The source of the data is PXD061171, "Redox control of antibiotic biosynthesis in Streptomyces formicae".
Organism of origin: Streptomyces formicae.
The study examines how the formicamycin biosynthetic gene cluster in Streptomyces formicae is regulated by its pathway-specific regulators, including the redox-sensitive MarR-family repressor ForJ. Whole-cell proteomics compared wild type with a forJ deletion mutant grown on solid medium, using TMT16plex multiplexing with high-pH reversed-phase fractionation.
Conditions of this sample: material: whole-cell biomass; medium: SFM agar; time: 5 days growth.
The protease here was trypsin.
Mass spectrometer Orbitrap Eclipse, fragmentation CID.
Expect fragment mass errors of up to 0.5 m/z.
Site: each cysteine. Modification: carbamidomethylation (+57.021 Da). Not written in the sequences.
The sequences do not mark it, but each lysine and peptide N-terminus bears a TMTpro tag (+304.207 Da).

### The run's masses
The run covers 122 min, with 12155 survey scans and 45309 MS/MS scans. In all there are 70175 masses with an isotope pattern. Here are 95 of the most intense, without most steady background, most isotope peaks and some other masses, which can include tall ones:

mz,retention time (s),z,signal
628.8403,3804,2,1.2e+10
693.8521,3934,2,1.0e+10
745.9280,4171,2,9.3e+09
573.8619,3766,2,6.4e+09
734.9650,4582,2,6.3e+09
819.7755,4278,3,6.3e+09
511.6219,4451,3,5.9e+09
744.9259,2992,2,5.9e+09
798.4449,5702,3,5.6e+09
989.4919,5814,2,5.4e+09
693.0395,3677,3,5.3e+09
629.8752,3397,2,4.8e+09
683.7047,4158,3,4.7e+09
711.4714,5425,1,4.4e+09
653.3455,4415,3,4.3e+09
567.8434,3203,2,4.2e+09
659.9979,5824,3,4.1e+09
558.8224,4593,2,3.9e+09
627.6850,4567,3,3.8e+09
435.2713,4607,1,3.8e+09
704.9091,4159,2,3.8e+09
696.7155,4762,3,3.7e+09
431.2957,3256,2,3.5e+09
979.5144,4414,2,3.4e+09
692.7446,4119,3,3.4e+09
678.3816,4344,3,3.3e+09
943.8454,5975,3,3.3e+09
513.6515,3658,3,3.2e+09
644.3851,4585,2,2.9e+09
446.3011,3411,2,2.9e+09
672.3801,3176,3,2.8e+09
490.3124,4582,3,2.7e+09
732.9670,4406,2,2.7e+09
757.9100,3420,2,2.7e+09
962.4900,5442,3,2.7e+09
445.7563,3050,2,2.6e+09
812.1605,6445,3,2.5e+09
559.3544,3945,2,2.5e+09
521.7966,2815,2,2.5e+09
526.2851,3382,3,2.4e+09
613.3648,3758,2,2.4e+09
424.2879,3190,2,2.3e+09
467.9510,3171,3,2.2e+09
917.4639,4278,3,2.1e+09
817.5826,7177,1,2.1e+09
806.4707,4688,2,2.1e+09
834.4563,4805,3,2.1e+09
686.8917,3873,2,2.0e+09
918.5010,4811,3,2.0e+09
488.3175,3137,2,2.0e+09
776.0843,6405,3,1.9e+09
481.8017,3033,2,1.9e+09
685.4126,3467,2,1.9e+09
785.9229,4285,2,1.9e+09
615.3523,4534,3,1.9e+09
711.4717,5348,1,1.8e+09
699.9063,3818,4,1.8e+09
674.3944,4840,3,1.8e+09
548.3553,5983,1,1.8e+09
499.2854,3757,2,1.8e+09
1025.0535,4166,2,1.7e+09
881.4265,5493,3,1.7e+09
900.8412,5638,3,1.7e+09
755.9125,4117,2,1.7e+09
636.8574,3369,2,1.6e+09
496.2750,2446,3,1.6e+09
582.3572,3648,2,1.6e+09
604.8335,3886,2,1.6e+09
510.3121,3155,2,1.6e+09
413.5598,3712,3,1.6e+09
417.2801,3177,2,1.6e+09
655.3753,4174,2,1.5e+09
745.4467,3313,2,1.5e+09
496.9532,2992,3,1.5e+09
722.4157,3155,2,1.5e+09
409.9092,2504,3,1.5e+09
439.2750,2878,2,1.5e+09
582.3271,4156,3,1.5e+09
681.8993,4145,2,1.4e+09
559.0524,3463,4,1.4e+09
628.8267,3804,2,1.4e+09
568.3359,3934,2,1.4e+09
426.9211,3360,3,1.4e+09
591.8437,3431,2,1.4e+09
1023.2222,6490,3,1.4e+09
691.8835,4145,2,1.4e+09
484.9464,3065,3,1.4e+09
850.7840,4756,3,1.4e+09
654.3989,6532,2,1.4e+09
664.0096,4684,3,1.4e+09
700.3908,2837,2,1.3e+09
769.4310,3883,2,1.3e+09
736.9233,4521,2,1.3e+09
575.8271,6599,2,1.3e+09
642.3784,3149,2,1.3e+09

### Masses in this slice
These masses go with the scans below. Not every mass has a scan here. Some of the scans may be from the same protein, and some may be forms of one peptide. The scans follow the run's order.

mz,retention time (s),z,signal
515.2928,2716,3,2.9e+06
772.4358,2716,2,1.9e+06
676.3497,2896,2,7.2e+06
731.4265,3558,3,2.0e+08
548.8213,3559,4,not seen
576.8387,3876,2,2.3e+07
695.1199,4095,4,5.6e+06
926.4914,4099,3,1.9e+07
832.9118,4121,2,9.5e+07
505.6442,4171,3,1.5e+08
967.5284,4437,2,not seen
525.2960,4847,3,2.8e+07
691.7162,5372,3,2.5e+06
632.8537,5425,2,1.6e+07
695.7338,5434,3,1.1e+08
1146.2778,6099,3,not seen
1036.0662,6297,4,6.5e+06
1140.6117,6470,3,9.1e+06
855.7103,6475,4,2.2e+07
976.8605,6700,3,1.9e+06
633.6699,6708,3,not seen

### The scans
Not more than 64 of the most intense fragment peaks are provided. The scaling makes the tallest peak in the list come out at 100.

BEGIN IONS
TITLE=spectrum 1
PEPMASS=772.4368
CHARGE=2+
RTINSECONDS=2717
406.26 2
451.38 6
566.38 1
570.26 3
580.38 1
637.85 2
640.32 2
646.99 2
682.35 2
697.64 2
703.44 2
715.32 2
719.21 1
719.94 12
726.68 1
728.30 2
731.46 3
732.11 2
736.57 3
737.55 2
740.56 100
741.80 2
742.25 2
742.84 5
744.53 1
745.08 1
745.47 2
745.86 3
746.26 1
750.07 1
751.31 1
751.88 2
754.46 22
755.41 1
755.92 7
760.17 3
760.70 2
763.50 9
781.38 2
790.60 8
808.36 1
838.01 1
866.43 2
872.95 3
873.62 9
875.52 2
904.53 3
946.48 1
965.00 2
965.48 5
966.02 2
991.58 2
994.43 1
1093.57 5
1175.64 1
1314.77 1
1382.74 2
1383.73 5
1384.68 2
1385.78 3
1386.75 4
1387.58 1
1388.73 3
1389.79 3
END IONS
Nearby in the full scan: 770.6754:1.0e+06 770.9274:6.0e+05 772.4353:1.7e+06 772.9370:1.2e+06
Best hit: TM(ox)SPEQVK (90%)
Annotated peaks:
451.38: y1
904.53: y5
640.32: b3
1093.57: b7
790.60: y4-17
763.50: prec-18^2+

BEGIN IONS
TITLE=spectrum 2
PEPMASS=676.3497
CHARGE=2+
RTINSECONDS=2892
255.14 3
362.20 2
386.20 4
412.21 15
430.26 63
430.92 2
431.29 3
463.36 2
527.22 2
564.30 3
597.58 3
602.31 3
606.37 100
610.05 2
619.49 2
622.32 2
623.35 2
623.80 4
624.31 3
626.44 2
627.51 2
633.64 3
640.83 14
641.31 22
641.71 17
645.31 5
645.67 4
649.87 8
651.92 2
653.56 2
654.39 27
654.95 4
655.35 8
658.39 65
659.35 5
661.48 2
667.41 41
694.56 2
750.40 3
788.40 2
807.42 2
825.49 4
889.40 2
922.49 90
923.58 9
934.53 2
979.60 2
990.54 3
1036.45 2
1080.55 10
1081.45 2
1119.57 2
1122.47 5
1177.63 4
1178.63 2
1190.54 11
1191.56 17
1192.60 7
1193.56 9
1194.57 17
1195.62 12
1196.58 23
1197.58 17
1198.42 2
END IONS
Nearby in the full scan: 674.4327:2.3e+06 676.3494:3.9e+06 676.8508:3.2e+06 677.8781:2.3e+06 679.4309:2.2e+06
Best hit: GTTWGN(deam)GTPR (99%)
Annotated peaks:
430.26: y4
602.31: y6
788.40: y7
889.40: y8
990.54: y9
362.20: b1
463.36: b2
564.30: b3
750.40: b4
807.42: b5
922.49: b6
1080.55: b8
1177.63: b9
255.14: y2-17
412.21: y4-18
527.22: y5-18
667.41: prec-18^2+
923.58: b6 isotope
1081.45: b8 isotope
1178.63: b9 isotope

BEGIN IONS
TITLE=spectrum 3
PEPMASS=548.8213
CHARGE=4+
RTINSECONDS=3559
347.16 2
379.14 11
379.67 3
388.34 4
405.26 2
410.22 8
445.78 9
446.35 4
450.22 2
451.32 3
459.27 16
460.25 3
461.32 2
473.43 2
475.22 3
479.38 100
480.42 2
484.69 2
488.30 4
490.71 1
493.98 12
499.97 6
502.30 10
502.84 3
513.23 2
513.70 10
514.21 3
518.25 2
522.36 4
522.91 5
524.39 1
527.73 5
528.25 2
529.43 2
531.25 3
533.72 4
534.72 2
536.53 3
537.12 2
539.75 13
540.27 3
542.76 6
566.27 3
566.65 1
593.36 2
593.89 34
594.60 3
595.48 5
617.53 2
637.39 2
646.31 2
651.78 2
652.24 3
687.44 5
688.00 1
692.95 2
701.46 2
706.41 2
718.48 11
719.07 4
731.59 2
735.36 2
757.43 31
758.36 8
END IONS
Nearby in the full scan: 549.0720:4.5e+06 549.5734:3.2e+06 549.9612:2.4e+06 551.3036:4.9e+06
Best hit: SAENLALKPVNGTNR (90%)
Annotated peaks:
757.43: y7
379.14: y7^2+
706.41: b4
410.22: b5^2+
445.78: b6^2+
502.30: b7^2+
718.48: b8^2+
758.36: y7 isotope

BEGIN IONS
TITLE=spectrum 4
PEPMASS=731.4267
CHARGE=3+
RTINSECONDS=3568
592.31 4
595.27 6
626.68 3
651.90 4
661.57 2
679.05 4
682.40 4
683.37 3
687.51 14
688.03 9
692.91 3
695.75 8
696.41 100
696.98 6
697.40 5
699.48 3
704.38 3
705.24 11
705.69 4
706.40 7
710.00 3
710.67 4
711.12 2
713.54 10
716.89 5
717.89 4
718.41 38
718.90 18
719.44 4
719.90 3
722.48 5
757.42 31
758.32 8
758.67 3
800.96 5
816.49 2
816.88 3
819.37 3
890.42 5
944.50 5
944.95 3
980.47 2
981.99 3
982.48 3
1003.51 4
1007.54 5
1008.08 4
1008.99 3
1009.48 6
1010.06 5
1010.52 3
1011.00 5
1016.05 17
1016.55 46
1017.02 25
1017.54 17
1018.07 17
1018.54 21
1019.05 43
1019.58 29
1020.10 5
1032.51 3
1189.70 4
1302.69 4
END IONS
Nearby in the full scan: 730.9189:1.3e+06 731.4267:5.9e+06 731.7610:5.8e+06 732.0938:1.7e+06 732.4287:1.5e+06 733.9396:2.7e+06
Best hit: SAENLALKPVNGTNR (99%)
Annotated peaks:
757.42: y7
1189.70: y8
1302.69: y9
651.90: y9^2+
687.51: y10^2+
800.96: y12^2+
592.31: b3
819.37: b5
890.42: b6
1003.51: b7
718.41: b8^2+
758.32: y7 isotope

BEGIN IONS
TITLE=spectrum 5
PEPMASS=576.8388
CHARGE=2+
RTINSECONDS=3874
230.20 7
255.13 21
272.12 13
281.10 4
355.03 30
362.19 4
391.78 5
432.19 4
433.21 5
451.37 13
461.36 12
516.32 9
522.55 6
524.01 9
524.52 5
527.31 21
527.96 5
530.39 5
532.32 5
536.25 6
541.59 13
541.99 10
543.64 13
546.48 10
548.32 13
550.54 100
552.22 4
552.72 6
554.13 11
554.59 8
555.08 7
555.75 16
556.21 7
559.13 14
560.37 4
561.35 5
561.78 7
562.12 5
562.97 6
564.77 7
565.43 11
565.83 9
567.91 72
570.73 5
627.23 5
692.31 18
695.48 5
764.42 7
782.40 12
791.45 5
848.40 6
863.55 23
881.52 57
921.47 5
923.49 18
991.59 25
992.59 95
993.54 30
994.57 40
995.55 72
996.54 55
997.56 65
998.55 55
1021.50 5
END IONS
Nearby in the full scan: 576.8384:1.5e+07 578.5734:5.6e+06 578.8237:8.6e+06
Best hit: GVSFSVPR (99%)
Annotated peaks:
272.12: y2
692.31: y6
791.45: y7
362.19: b1
461.36: b2
548.32: b3
695.48: b4
782.40: b5
881.52: b6
255.13: y2-17
530.39: b3-18
764.42: b5-18
863.55: b6-18
433.21: a2
567.91: prec-18^2+

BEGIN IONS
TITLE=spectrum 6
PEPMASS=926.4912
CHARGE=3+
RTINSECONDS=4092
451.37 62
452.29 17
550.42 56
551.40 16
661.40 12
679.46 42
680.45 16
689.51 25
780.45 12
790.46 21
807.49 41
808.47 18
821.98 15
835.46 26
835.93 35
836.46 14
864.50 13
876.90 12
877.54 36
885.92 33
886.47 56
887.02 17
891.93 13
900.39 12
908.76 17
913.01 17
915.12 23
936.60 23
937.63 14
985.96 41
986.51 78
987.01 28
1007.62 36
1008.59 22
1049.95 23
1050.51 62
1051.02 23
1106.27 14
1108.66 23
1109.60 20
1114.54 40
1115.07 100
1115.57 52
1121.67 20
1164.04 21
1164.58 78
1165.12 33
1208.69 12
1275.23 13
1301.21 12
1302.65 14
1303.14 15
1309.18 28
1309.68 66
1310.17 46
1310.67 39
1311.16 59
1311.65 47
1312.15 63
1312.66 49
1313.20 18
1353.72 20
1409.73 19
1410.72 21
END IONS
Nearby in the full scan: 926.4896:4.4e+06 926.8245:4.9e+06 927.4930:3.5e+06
Best hit: LRDGFEVSGSGPYTAEQEVK (99%)
Annotated peaks:
451.37: y1
550.42: y2
679.46: y3
807.49: y4
936.60: y5
1007.62: y6
1108.66: y7
689.51: b3
1121.67: b7
1208.69: b8
1409.73: b11
835.46: b13^2+
885.92: b14^2+
985.96: b16^2+
1050.51: b17^2+
1114.54: b18^2+
1164.58: b19^2+
790.46: y4-17
661.40: y3-18 or a3
452.29: y1 isotope
551.40: y2 isotope
680.45: y3 isotope
808.47: y4 isotope
937.63: y5 isotope
1008.59: y6 isotope
1109.60: y7 isotope

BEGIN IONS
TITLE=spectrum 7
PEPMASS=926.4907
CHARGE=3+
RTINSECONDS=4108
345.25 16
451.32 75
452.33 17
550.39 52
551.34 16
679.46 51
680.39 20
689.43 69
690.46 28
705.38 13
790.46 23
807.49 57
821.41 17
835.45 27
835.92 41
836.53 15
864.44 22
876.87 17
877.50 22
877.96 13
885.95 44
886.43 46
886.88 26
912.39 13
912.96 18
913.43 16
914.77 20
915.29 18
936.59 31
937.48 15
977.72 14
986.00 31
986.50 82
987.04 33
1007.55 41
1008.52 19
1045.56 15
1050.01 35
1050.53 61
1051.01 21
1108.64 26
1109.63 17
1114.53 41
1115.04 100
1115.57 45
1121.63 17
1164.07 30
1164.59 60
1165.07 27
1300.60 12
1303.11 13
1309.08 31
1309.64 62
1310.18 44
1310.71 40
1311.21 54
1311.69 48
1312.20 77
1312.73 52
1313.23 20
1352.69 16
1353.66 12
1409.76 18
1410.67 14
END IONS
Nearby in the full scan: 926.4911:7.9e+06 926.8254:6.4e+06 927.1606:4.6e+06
Same precursor as scan 6 and at about the same time. Shared peaks include that scan's b18^2+, y1, y2, y3, y4, y5, y6 and y7.
Best hit: LRDGFEVSGSGPYTAEQEVK (99%)
Annotated peaks:
451.32: y1
550.39: y2
679.46: y3
807.49: y4
936.59: y5
1007.55: y6
1108.64: y7
689.43: b3
345.25: b3^2+
1121.63: b7
1352.69: b10
1409.76: b11
705.38: b11^2+
835.92: b13^2+
886.43: b14^2+
986.00: b16^2+
1050.01: b17^2+
1115.04: b18^2+
1164.07: b19^2+
790.46: y4-17
912.96: b15-17^2+ or b15-18^2+
452.33: y1 isotope
551.34: y2 isotope
680.39: y3 isotope
690.46: b3 isotope
937.48: y5 isotope
1008.52: y6 isotope
1109.63: y7 isotope
1353.66: b10 isotope
1410.67: b11 isotope

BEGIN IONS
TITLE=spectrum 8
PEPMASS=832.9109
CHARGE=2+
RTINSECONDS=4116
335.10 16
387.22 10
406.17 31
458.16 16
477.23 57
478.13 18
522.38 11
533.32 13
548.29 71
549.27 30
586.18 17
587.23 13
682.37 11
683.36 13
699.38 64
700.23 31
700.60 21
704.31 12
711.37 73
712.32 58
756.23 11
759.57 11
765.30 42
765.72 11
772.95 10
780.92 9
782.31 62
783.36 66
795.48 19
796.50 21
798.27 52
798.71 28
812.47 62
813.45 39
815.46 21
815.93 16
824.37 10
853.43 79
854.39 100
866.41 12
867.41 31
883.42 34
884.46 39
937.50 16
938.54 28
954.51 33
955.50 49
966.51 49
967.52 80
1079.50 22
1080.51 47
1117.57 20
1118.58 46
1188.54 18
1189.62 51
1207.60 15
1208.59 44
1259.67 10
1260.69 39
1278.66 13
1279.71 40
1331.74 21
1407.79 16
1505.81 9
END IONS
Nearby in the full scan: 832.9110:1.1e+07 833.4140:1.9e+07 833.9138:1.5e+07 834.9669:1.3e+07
Best hit: no confident match

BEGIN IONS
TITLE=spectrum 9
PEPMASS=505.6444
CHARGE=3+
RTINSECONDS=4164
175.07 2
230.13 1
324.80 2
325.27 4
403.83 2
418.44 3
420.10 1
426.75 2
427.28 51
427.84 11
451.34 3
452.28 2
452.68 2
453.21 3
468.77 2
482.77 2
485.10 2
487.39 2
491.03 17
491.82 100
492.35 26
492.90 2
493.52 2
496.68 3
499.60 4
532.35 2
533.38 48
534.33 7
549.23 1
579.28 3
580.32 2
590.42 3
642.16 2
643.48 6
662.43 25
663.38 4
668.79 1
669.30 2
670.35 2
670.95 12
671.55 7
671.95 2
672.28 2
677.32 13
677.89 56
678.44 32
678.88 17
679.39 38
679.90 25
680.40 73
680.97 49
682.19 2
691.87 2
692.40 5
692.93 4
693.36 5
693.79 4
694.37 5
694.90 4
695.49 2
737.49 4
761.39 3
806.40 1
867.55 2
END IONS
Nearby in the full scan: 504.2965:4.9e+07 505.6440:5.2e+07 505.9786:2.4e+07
Best hit: LDEVFKR (65%)
Annotated peaks:
175.07: y1
427.28: y4^2+
491.82: y5^2+
533.38: b2
662.43: b3
761.39: b4
670.95: b6^2+
590.42: y2-17
737.49: y3-17
534.33: b2 isotope
663.38: b3 isotope

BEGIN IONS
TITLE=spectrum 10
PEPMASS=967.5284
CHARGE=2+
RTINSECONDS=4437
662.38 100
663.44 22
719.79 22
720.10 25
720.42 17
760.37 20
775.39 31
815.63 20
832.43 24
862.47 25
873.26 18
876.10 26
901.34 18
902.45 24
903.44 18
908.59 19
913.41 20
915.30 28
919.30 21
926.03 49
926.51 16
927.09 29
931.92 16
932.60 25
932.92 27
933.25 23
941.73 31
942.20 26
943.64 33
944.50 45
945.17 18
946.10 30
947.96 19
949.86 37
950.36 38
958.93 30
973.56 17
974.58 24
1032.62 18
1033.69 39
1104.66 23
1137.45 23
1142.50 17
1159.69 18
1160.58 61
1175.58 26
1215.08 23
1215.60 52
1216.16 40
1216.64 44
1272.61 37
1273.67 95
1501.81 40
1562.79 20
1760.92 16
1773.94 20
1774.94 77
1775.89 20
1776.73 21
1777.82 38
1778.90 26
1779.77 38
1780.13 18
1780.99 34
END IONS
Best hit: ELDLSVAAAGNTDVVR (90%)
Annotated peaks:
760.37: y7
902.45: y9
973.56: y10
1159.69: y12
1272.61: y13
662.38: b3
775.39: b4
862.47: b5
1032.62: b7
1142.50: y12-17
943.64: b6-18
663.44: b3 isotope
903.44: y9 isotope

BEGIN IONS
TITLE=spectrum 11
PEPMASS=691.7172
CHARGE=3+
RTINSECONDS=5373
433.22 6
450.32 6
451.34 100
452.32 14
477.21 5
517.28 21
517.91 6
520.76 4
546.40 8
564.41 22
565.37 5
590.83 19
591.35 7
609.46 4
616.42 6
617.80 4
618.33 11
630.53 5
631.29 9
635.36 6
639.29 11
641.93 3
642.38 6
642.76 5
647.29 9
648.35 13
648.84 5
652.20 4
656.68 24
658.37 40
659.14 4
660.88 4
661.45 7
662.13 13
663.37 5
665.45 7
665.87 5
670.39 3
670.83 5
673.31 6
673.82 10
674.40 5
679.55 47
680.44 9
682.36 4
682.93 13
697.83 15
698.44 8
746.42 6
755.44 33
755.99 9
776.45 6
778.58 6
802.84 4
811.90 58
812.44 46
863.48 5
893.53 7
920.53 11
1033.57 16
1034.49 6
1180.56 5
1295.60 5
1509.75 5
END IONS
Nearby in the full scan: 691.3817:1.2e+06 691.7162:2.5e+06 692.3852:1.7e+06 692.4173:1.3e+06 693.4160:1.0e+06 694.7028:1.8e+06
Best hit: QLN(deam)DSGLFDVDIK (90%)
Annotated peaks:
451.34: y1
564.41: y2
679.55: y3
778.58: y4
893.53: y5
520.76: y6^2+
433.22: b1
776.45: b4
863.48: b5
920.53: b6
1033.57: b7
517.28: b7^2+
1180.56: b8
590.83: b8^2+
1295.60: b9
648.35: b9^2+
1509.75: b11
755.44: b11^2+
811.90: b12^2+
639.29: b9-18^2+
746.42: b11-18^2+
697.83: b10^2+ or y10-18^2+
452.32: y1 isotope
565.37: y2 isotope
680.44: y3 isotope
1034.49: b7 isotope

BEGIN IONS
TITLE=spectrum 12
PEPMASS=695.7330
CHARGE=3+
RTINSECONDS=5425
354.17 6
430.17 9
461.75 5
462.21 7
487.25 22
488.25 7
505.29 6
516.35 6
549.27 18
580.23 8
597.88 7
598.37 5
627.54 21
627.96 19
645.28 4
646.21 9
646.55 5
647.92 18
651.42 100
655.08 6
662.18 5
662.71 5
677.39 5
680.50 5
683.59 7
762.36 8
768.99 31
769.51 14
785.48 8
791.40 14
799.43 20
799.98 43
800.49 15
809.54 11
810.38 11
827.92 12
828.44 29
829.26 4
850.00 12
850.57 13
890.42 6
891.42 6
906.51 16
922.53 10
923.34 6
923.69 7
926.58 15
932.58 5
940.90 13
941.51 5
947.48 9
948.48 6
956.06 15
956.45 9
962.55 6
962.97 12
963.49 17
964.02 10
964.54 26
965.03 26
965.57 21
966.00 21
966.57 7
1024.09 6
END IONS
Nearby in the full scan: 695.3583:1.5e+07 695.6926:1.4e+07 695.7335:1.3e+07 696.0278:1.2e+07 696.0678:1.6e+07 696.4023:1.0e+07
Best hit: EDLEVLRPIAEEIVR (99%)
Annotated peaks:
516.35: y4
645.28: y5
926.58: y8
598.37: y10^2+
647.92: y11^2+
768.99: y13^2+
549.27: b2
791.40: b4
890.42: b5
580.23: b7^2+
785.48: b11^2+
850.00: b12^2+
906.51: b13^2+
956.06: b14^2+

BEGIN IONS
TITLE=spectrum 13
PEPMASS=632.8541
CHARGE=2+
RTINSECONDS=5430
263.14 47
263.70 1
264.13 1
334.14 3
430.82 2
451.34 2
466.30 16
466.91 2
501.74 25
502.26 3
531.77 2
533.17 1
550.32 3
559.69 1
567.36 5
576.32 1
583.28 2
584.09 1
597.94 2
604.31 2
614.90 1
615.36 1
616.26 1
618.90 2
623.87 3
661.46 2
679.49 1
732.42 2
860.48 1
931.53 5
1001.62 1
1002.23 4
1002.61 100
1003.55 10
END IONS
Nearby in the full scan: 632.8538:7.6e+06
Best hit: WAVAQAAPF (99%)
Annotated peaks:
263.14: y2
334.14: y3
661.46: b3
732.42: b4
860.48: b5
931.53: b6
1002.61: b7
623.87: prec-18^2+
1003.55: b7 isotope

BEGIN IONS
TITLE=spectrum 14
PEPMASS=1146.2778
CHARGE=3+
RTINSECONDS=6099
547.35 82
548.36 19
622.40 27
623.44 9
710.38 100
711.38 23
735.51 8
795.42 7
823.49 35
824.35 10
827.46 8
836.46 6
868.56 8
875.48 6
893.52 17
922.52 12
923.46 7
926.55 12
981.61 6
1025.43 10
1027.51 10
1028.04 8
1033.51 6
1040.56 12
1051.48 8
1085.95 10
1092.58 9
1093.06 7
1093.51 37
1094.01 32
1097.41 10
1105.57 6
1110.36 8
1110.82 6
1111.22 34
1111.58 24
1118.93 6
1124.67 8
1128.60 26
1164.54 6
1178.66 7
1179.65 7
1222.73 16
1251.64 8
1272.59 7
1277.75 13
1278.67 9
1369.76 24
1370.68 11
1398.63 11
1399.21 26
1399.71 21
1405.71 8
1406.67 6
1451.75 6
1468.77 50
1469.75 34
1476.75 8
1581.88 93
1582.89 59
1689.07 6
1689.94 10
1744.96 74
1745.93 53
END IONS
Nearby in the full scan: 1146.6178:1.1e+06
Best hit: EATTSIDGVVGAALVDYTSGM(ox)ALGTIGGGK at M+1 (90%)
Annotated peaks:
622.40: y4
735.51: y5
836.46: y6
893.52: y7
1178.66: b9
1277.75: b10
1405.71: b12
1476.75: b13
1689.07: b15
547.35: y3-18
875.48: y7-18
1451.75: y13-18
1398.63: b26-18^2+
548.36: y3-18 isotope
623.44: y4 isotope
1278.67: b10 isotope
1406.67: b12 isotope

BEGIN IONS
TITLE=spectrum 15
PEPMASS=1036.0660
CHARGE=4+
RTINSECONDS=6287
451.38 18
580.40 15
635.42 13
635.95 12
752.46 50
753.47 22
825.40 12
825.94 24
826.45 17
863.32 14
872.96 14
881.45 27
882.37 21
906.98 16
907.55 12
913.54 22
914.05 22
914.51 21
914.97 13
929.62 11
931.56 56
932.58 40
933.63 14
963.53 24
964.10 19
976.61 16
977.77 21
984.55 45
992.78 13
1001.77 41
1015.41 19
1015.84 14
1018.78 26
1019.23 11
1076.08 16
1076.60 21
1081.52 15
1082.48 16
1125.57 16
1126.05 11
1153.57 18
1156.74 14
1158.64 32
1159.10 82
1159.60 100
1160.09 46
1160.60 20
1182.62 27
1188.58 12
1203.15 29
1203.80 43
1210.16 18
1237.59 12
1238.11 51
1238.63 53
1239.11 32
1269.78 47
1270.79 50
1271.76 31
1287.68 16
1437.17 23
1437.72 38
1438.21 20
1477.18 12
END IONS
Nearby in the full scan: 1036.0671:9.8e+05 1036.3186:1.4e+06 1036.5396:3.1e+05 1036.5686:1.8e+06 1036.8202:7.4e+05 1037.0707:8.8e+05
Best hit: LSVVDLPQLPETAGTPNLSGGAPVSELLSLEGDEK (90%)
Annotated peaks:
451.38: y1
580.40: y2
752.46: y4
881.45: y5
1081.52: y7
1159.10: y20^2+
1238.11: y22^2+
931.56: b6
1156.74: b8
1269.78: b9
1019.23: b17^2+
1076.08: b18^2+
913.54: b6-18 or b15^2+
753.47: y4 isotope
932.58: b6 isotope

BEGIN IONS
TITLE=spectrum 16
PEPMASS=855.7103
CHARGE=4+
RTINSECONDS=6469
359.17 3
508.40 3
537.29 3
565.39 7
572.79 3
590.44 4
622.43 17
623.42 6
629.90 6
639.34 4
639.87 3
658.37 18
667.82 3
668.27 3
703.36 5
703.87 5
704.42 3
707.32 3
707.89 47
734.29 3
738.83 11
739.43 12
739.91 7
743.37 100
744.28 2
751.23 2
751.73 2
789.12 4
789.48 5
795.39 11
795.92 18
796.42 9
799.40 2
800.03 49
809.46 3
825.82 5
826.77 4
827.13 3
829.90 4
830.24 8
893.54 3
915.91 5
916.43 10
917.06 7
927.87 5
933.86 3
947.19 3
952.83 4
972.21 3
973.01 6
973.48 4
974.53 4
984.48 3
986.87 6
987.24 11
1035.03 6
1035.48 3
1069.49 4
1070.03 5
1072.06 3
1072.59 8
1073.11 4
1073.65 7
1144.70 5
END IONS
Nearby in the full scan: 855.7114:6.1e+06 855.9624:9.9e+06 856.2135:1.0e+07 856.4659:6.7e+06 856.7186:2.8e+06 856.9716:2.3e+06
Best hit: EATTSIDGVVGAALVDYTSGMALGTIGGGK (90%)
Annotated peaks:
508.40: y2
565.39: y3
622.43: y4
916.43: y16^2+
1072.06: y20^2+
707.32: b4
738.83: b13^2+
795.39: b14^2+
623.42: y4 isotope

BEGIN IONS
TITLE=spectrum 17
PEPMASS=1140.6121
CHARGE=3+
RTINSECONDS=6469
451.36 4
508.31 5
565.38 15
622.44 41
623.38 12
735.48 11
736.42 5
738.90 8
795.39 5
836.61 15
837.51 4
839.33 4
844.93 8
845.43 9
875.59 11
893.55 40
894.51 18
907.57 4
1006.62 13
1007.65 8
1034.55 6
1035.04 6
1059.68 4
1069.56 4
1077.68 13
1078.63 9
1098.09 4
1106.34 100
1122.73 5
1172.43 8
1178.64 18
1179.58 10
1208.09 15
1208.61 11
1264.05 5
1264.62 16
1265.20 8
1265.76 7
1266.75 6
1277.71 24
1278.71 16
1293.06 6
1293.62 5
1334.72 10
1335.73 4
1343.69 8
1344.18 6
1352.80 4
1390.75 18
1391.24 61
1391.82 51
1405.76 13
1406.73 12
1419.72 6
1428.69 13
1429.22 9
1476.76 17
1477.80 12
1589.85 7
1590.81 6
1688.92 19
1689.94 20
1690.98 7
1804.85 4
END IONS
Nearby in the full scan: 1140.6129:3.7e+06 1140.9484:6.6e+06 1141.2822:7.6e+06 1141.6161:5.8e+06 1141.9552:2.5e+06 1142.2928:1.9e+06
The same neutral mass as scan 16, at another charge and at about the same time. The peaks in common include scan 16's b13^2+, y2, y3 and y4.
Best hit: EATTSIDGVVGAALVDYTSGMALGTIGGGK (99%)
Annotated peaks:
451.36: y1
508.31: y2
565.38: y3
622.44: y4
735.48: y5
836.61: y6
893.55: y7
1006.62: y8
1077.68: y9
1208.61: y10
1352.80: y12
907.57: b6
1178.64: b9
1277.71: b10
1405.76: b12
1476.76: b13
738.90: b13^2+
1589.85: b14
1688.92: b15
845.43: b15^2+
1106.34: b20^2+
1172.43: b21^2+
1208.09: b22^2+
1264.62: b23^2+
1428.69: b27^2+
875.59: y7-18
1059.68: y9-18
1390.75: b26-18^2+
1334.72: b11 or y12-18
623.38: y4 isotope
736.42: y5 isotope
837.51: y6 isotope
894.51: y7 isotope
1007.65: y8 isotope
1078.63: y9 isotope
1179.58: b9 isotope
1278.71: b10 isotope
1406.73: b12 isotope
1477.80: b13 isotope
1590.81: b14 isotope
1689.94: b15 isotope

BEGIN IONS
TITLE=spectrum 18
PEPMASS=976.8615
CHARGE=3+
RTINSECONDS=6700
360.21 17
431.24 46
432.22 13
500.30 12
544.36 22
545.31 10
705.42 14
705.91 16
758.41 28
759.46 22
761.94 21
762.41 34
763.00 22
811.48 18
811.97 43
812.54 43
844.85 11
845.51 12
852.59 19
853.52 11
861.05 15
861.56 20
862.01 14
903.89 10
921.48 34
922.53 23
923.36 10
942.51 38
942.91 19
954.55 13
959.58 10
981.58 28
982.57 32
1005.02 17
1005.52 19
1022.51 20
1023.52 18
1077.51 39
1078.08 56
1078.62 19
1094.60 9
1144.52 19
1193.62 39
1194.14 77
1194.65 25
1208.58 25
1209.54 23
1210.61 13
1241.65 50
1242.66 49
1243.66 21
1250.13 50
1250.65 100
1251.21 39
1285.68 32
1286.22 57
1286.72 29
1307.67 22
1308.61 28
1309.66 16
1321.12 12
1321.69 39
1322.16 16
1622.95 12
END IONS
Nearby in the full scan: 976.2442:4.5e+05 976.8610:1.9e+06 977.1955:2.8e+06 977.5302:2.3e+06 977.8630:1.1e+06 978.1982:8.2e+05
Best hit: LLTGYEPYPALVVDATYDVIAANR (99%)
Annotated peaks:
360.21: y3
431.24: y4
544.36: y5
758.41: y7
921.48: y8
1022.51: y9
1208.58: y11
1307.67: y12
844.85: y16^2+
852.59: b5
981.58: b6
1241.65: b8
705.42: b10^2+
761.94: b11^2+
811.48: b12^2+
861.05: b13^2+
1005.02: b16^2+
1193.62: b19^2+
1250.13: b20^2+
1285.68: b21^2+
1321.12: b22^2+
1005.52: y9-17
432.22: y4 isotope
545.31: y5 isotope
853.52: b5 isotope
922.53: y8 isotope
1209.54: y11 isotope
1242.66: b8 isotope

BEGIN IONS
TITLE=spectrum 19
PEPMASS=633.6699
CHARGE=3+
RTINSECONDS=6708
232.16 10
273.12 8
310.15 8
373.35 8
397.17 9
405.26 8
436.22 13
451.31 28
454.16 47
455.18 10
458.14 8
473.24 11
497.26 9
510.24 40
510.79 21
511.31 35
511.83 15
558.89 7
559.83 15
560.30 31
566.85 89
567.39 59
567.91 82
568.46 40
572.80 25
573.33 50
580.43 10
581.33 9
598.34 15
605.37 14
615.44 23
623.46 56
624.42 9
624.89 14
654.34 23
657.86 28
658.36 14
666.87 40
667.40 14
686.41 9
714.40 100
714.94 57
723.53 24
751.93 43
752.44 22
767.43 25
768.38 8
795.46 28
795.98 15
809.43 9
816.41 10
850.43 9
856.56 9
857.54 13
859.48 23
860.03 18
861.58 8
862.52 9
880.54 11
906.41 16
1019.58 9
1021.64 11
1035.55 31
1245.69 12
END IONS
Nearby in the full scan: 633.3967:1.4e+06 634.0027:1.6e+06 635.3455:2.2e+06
Best hit: DEIEDILISLGSQY (90%)
Annotated peaks:
310.15: y2
397.17: y3
454.16: y4
567.39: y5
654.34: y6
767.43: y7
880.54: y8
906.41: b5
1019.58: b6
566.85: b7^2+
1245.69: b8
623.46: b8^2+
666.87: b9^2+
723.53: b10^2+
751.93: b11^2+
795.46: b12^2+
859.48: b13^2+
436.22: y4-18
657.86: b9-18^2+
714.40: b10-18^2+
455.18: y4 isotope
768.38: y7 isotope

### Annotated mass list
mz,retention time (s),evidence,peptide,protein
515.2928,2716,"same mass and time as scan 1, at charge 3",TM(ox)SPEQVK,Putative lipoprotein oligopeptide binding protein (A0A291Q4Q0)
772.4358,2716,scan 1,TM(ox)SPEQVK,Putative lipoprotein oligopeptide binding protein (A0A291Q4Q0)
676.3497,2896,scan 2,GTTWGN(deam)GTPR,Putative secreted protein (A0A291Q0G6)
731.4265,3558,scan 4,SAENLALKPVNGTNR,Putative secreted protein (A0A291Q0G6)
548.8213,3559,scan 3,SAENLALKPVNGTNR,Putative secreted protein (A0A291Q0G6)
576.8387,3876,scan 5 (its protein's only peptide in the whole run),GVSFSVPR,ABC-transporter ATP binding protein (A0A291QGT1) (rests on one peptide)
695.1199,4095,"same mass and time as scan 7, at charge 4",LRDGFEVSGSGPYTAEQEVK,Putative lipoprotein oligopeptide binding protein (A0A291Q4Q0)
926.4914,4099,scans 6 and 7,LRDGFEVSGSGPYTAEQEVK,Putative lipoprotein oligopeptide binding protein (A0A291Q4Q0)
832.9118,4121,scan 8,unlabelled,-
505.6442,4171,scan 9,LDEVFKR (uncertain),"Putative secreted protein (A0A291Q0G6), if the peptide is right"
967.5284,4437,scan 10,ELDLSVAAAGNTDVVR,Uncharacterized protein (A0A291Q9I1)
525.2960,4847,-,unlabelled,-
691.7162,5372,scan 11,QLN(deam)DSGLFDVDIK,Putative lipoprotein oligopeptide binding protein (A0A291Q4Q0)
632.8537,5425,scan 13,WAVAQAAPF,Putative secreted protein (A0A291Q0G6)
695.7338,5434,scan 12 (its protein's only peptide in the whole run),EDLEVLRPIAEEIVR,D-amino-acid oxidase (A0A291QJI0) (rests on one peptide)
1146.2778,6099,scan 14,EATTSIDGVVGAALVDYTSGM(ox)ALGTIGGGK at M+1,Uncharacterized protein (A0A291Q9I1)
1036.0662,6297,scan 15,LSVVDLPQLPETAGTPNLSGGAPVSELLSLEGDEK,DNA topoisomerase (ATP-hydrolyzing) (A0A291QGQ2)
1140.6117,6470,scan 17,EATTSIDGVVGAALVDYTSGMALGTIGGGK,Uncharacterized protein (A0A291Q9I1)
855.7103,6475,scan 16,EATTSIDGVVGAALVDYTSGMALGTIGGGK,Uncharacterized protein (A0A291Q9I1)
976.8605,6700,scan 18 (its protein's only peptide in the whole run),LLTGYEPYPALVVDATYDVIAANR,"Transcriptional regulator, Cro/CI family (A0A291QJA9) (rests on one peptide)"
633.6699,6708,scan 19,DEIEDILISLGSQY,Uncharacterized protein (A0A291Q9I1)

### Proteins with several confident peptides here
- Scans 1, 6, 7 and 11: 3 peptides of Putative lipoprotein oligopeptide binding protein (KY5_1458c, A0A291Q4Q0). These scans cover residues 191-210, 262-269 and 396-408 of its 535 residues.
- Scans 2, 3, 4 and 13: 3 peptides of Putative secreted protein (KY5_0172, A0A291Q0G6). These scans cover residues 137-160 and 271-280 of its 587 residues. Scan 9 may belong here too.
- Scans 10, 14, 16, 17 and 19: 3 peptides of Uncharacterized protein (KY5_3264, A0A291Q9I1). These scans cover residues 10-55 and 68-81 of its 124 residues.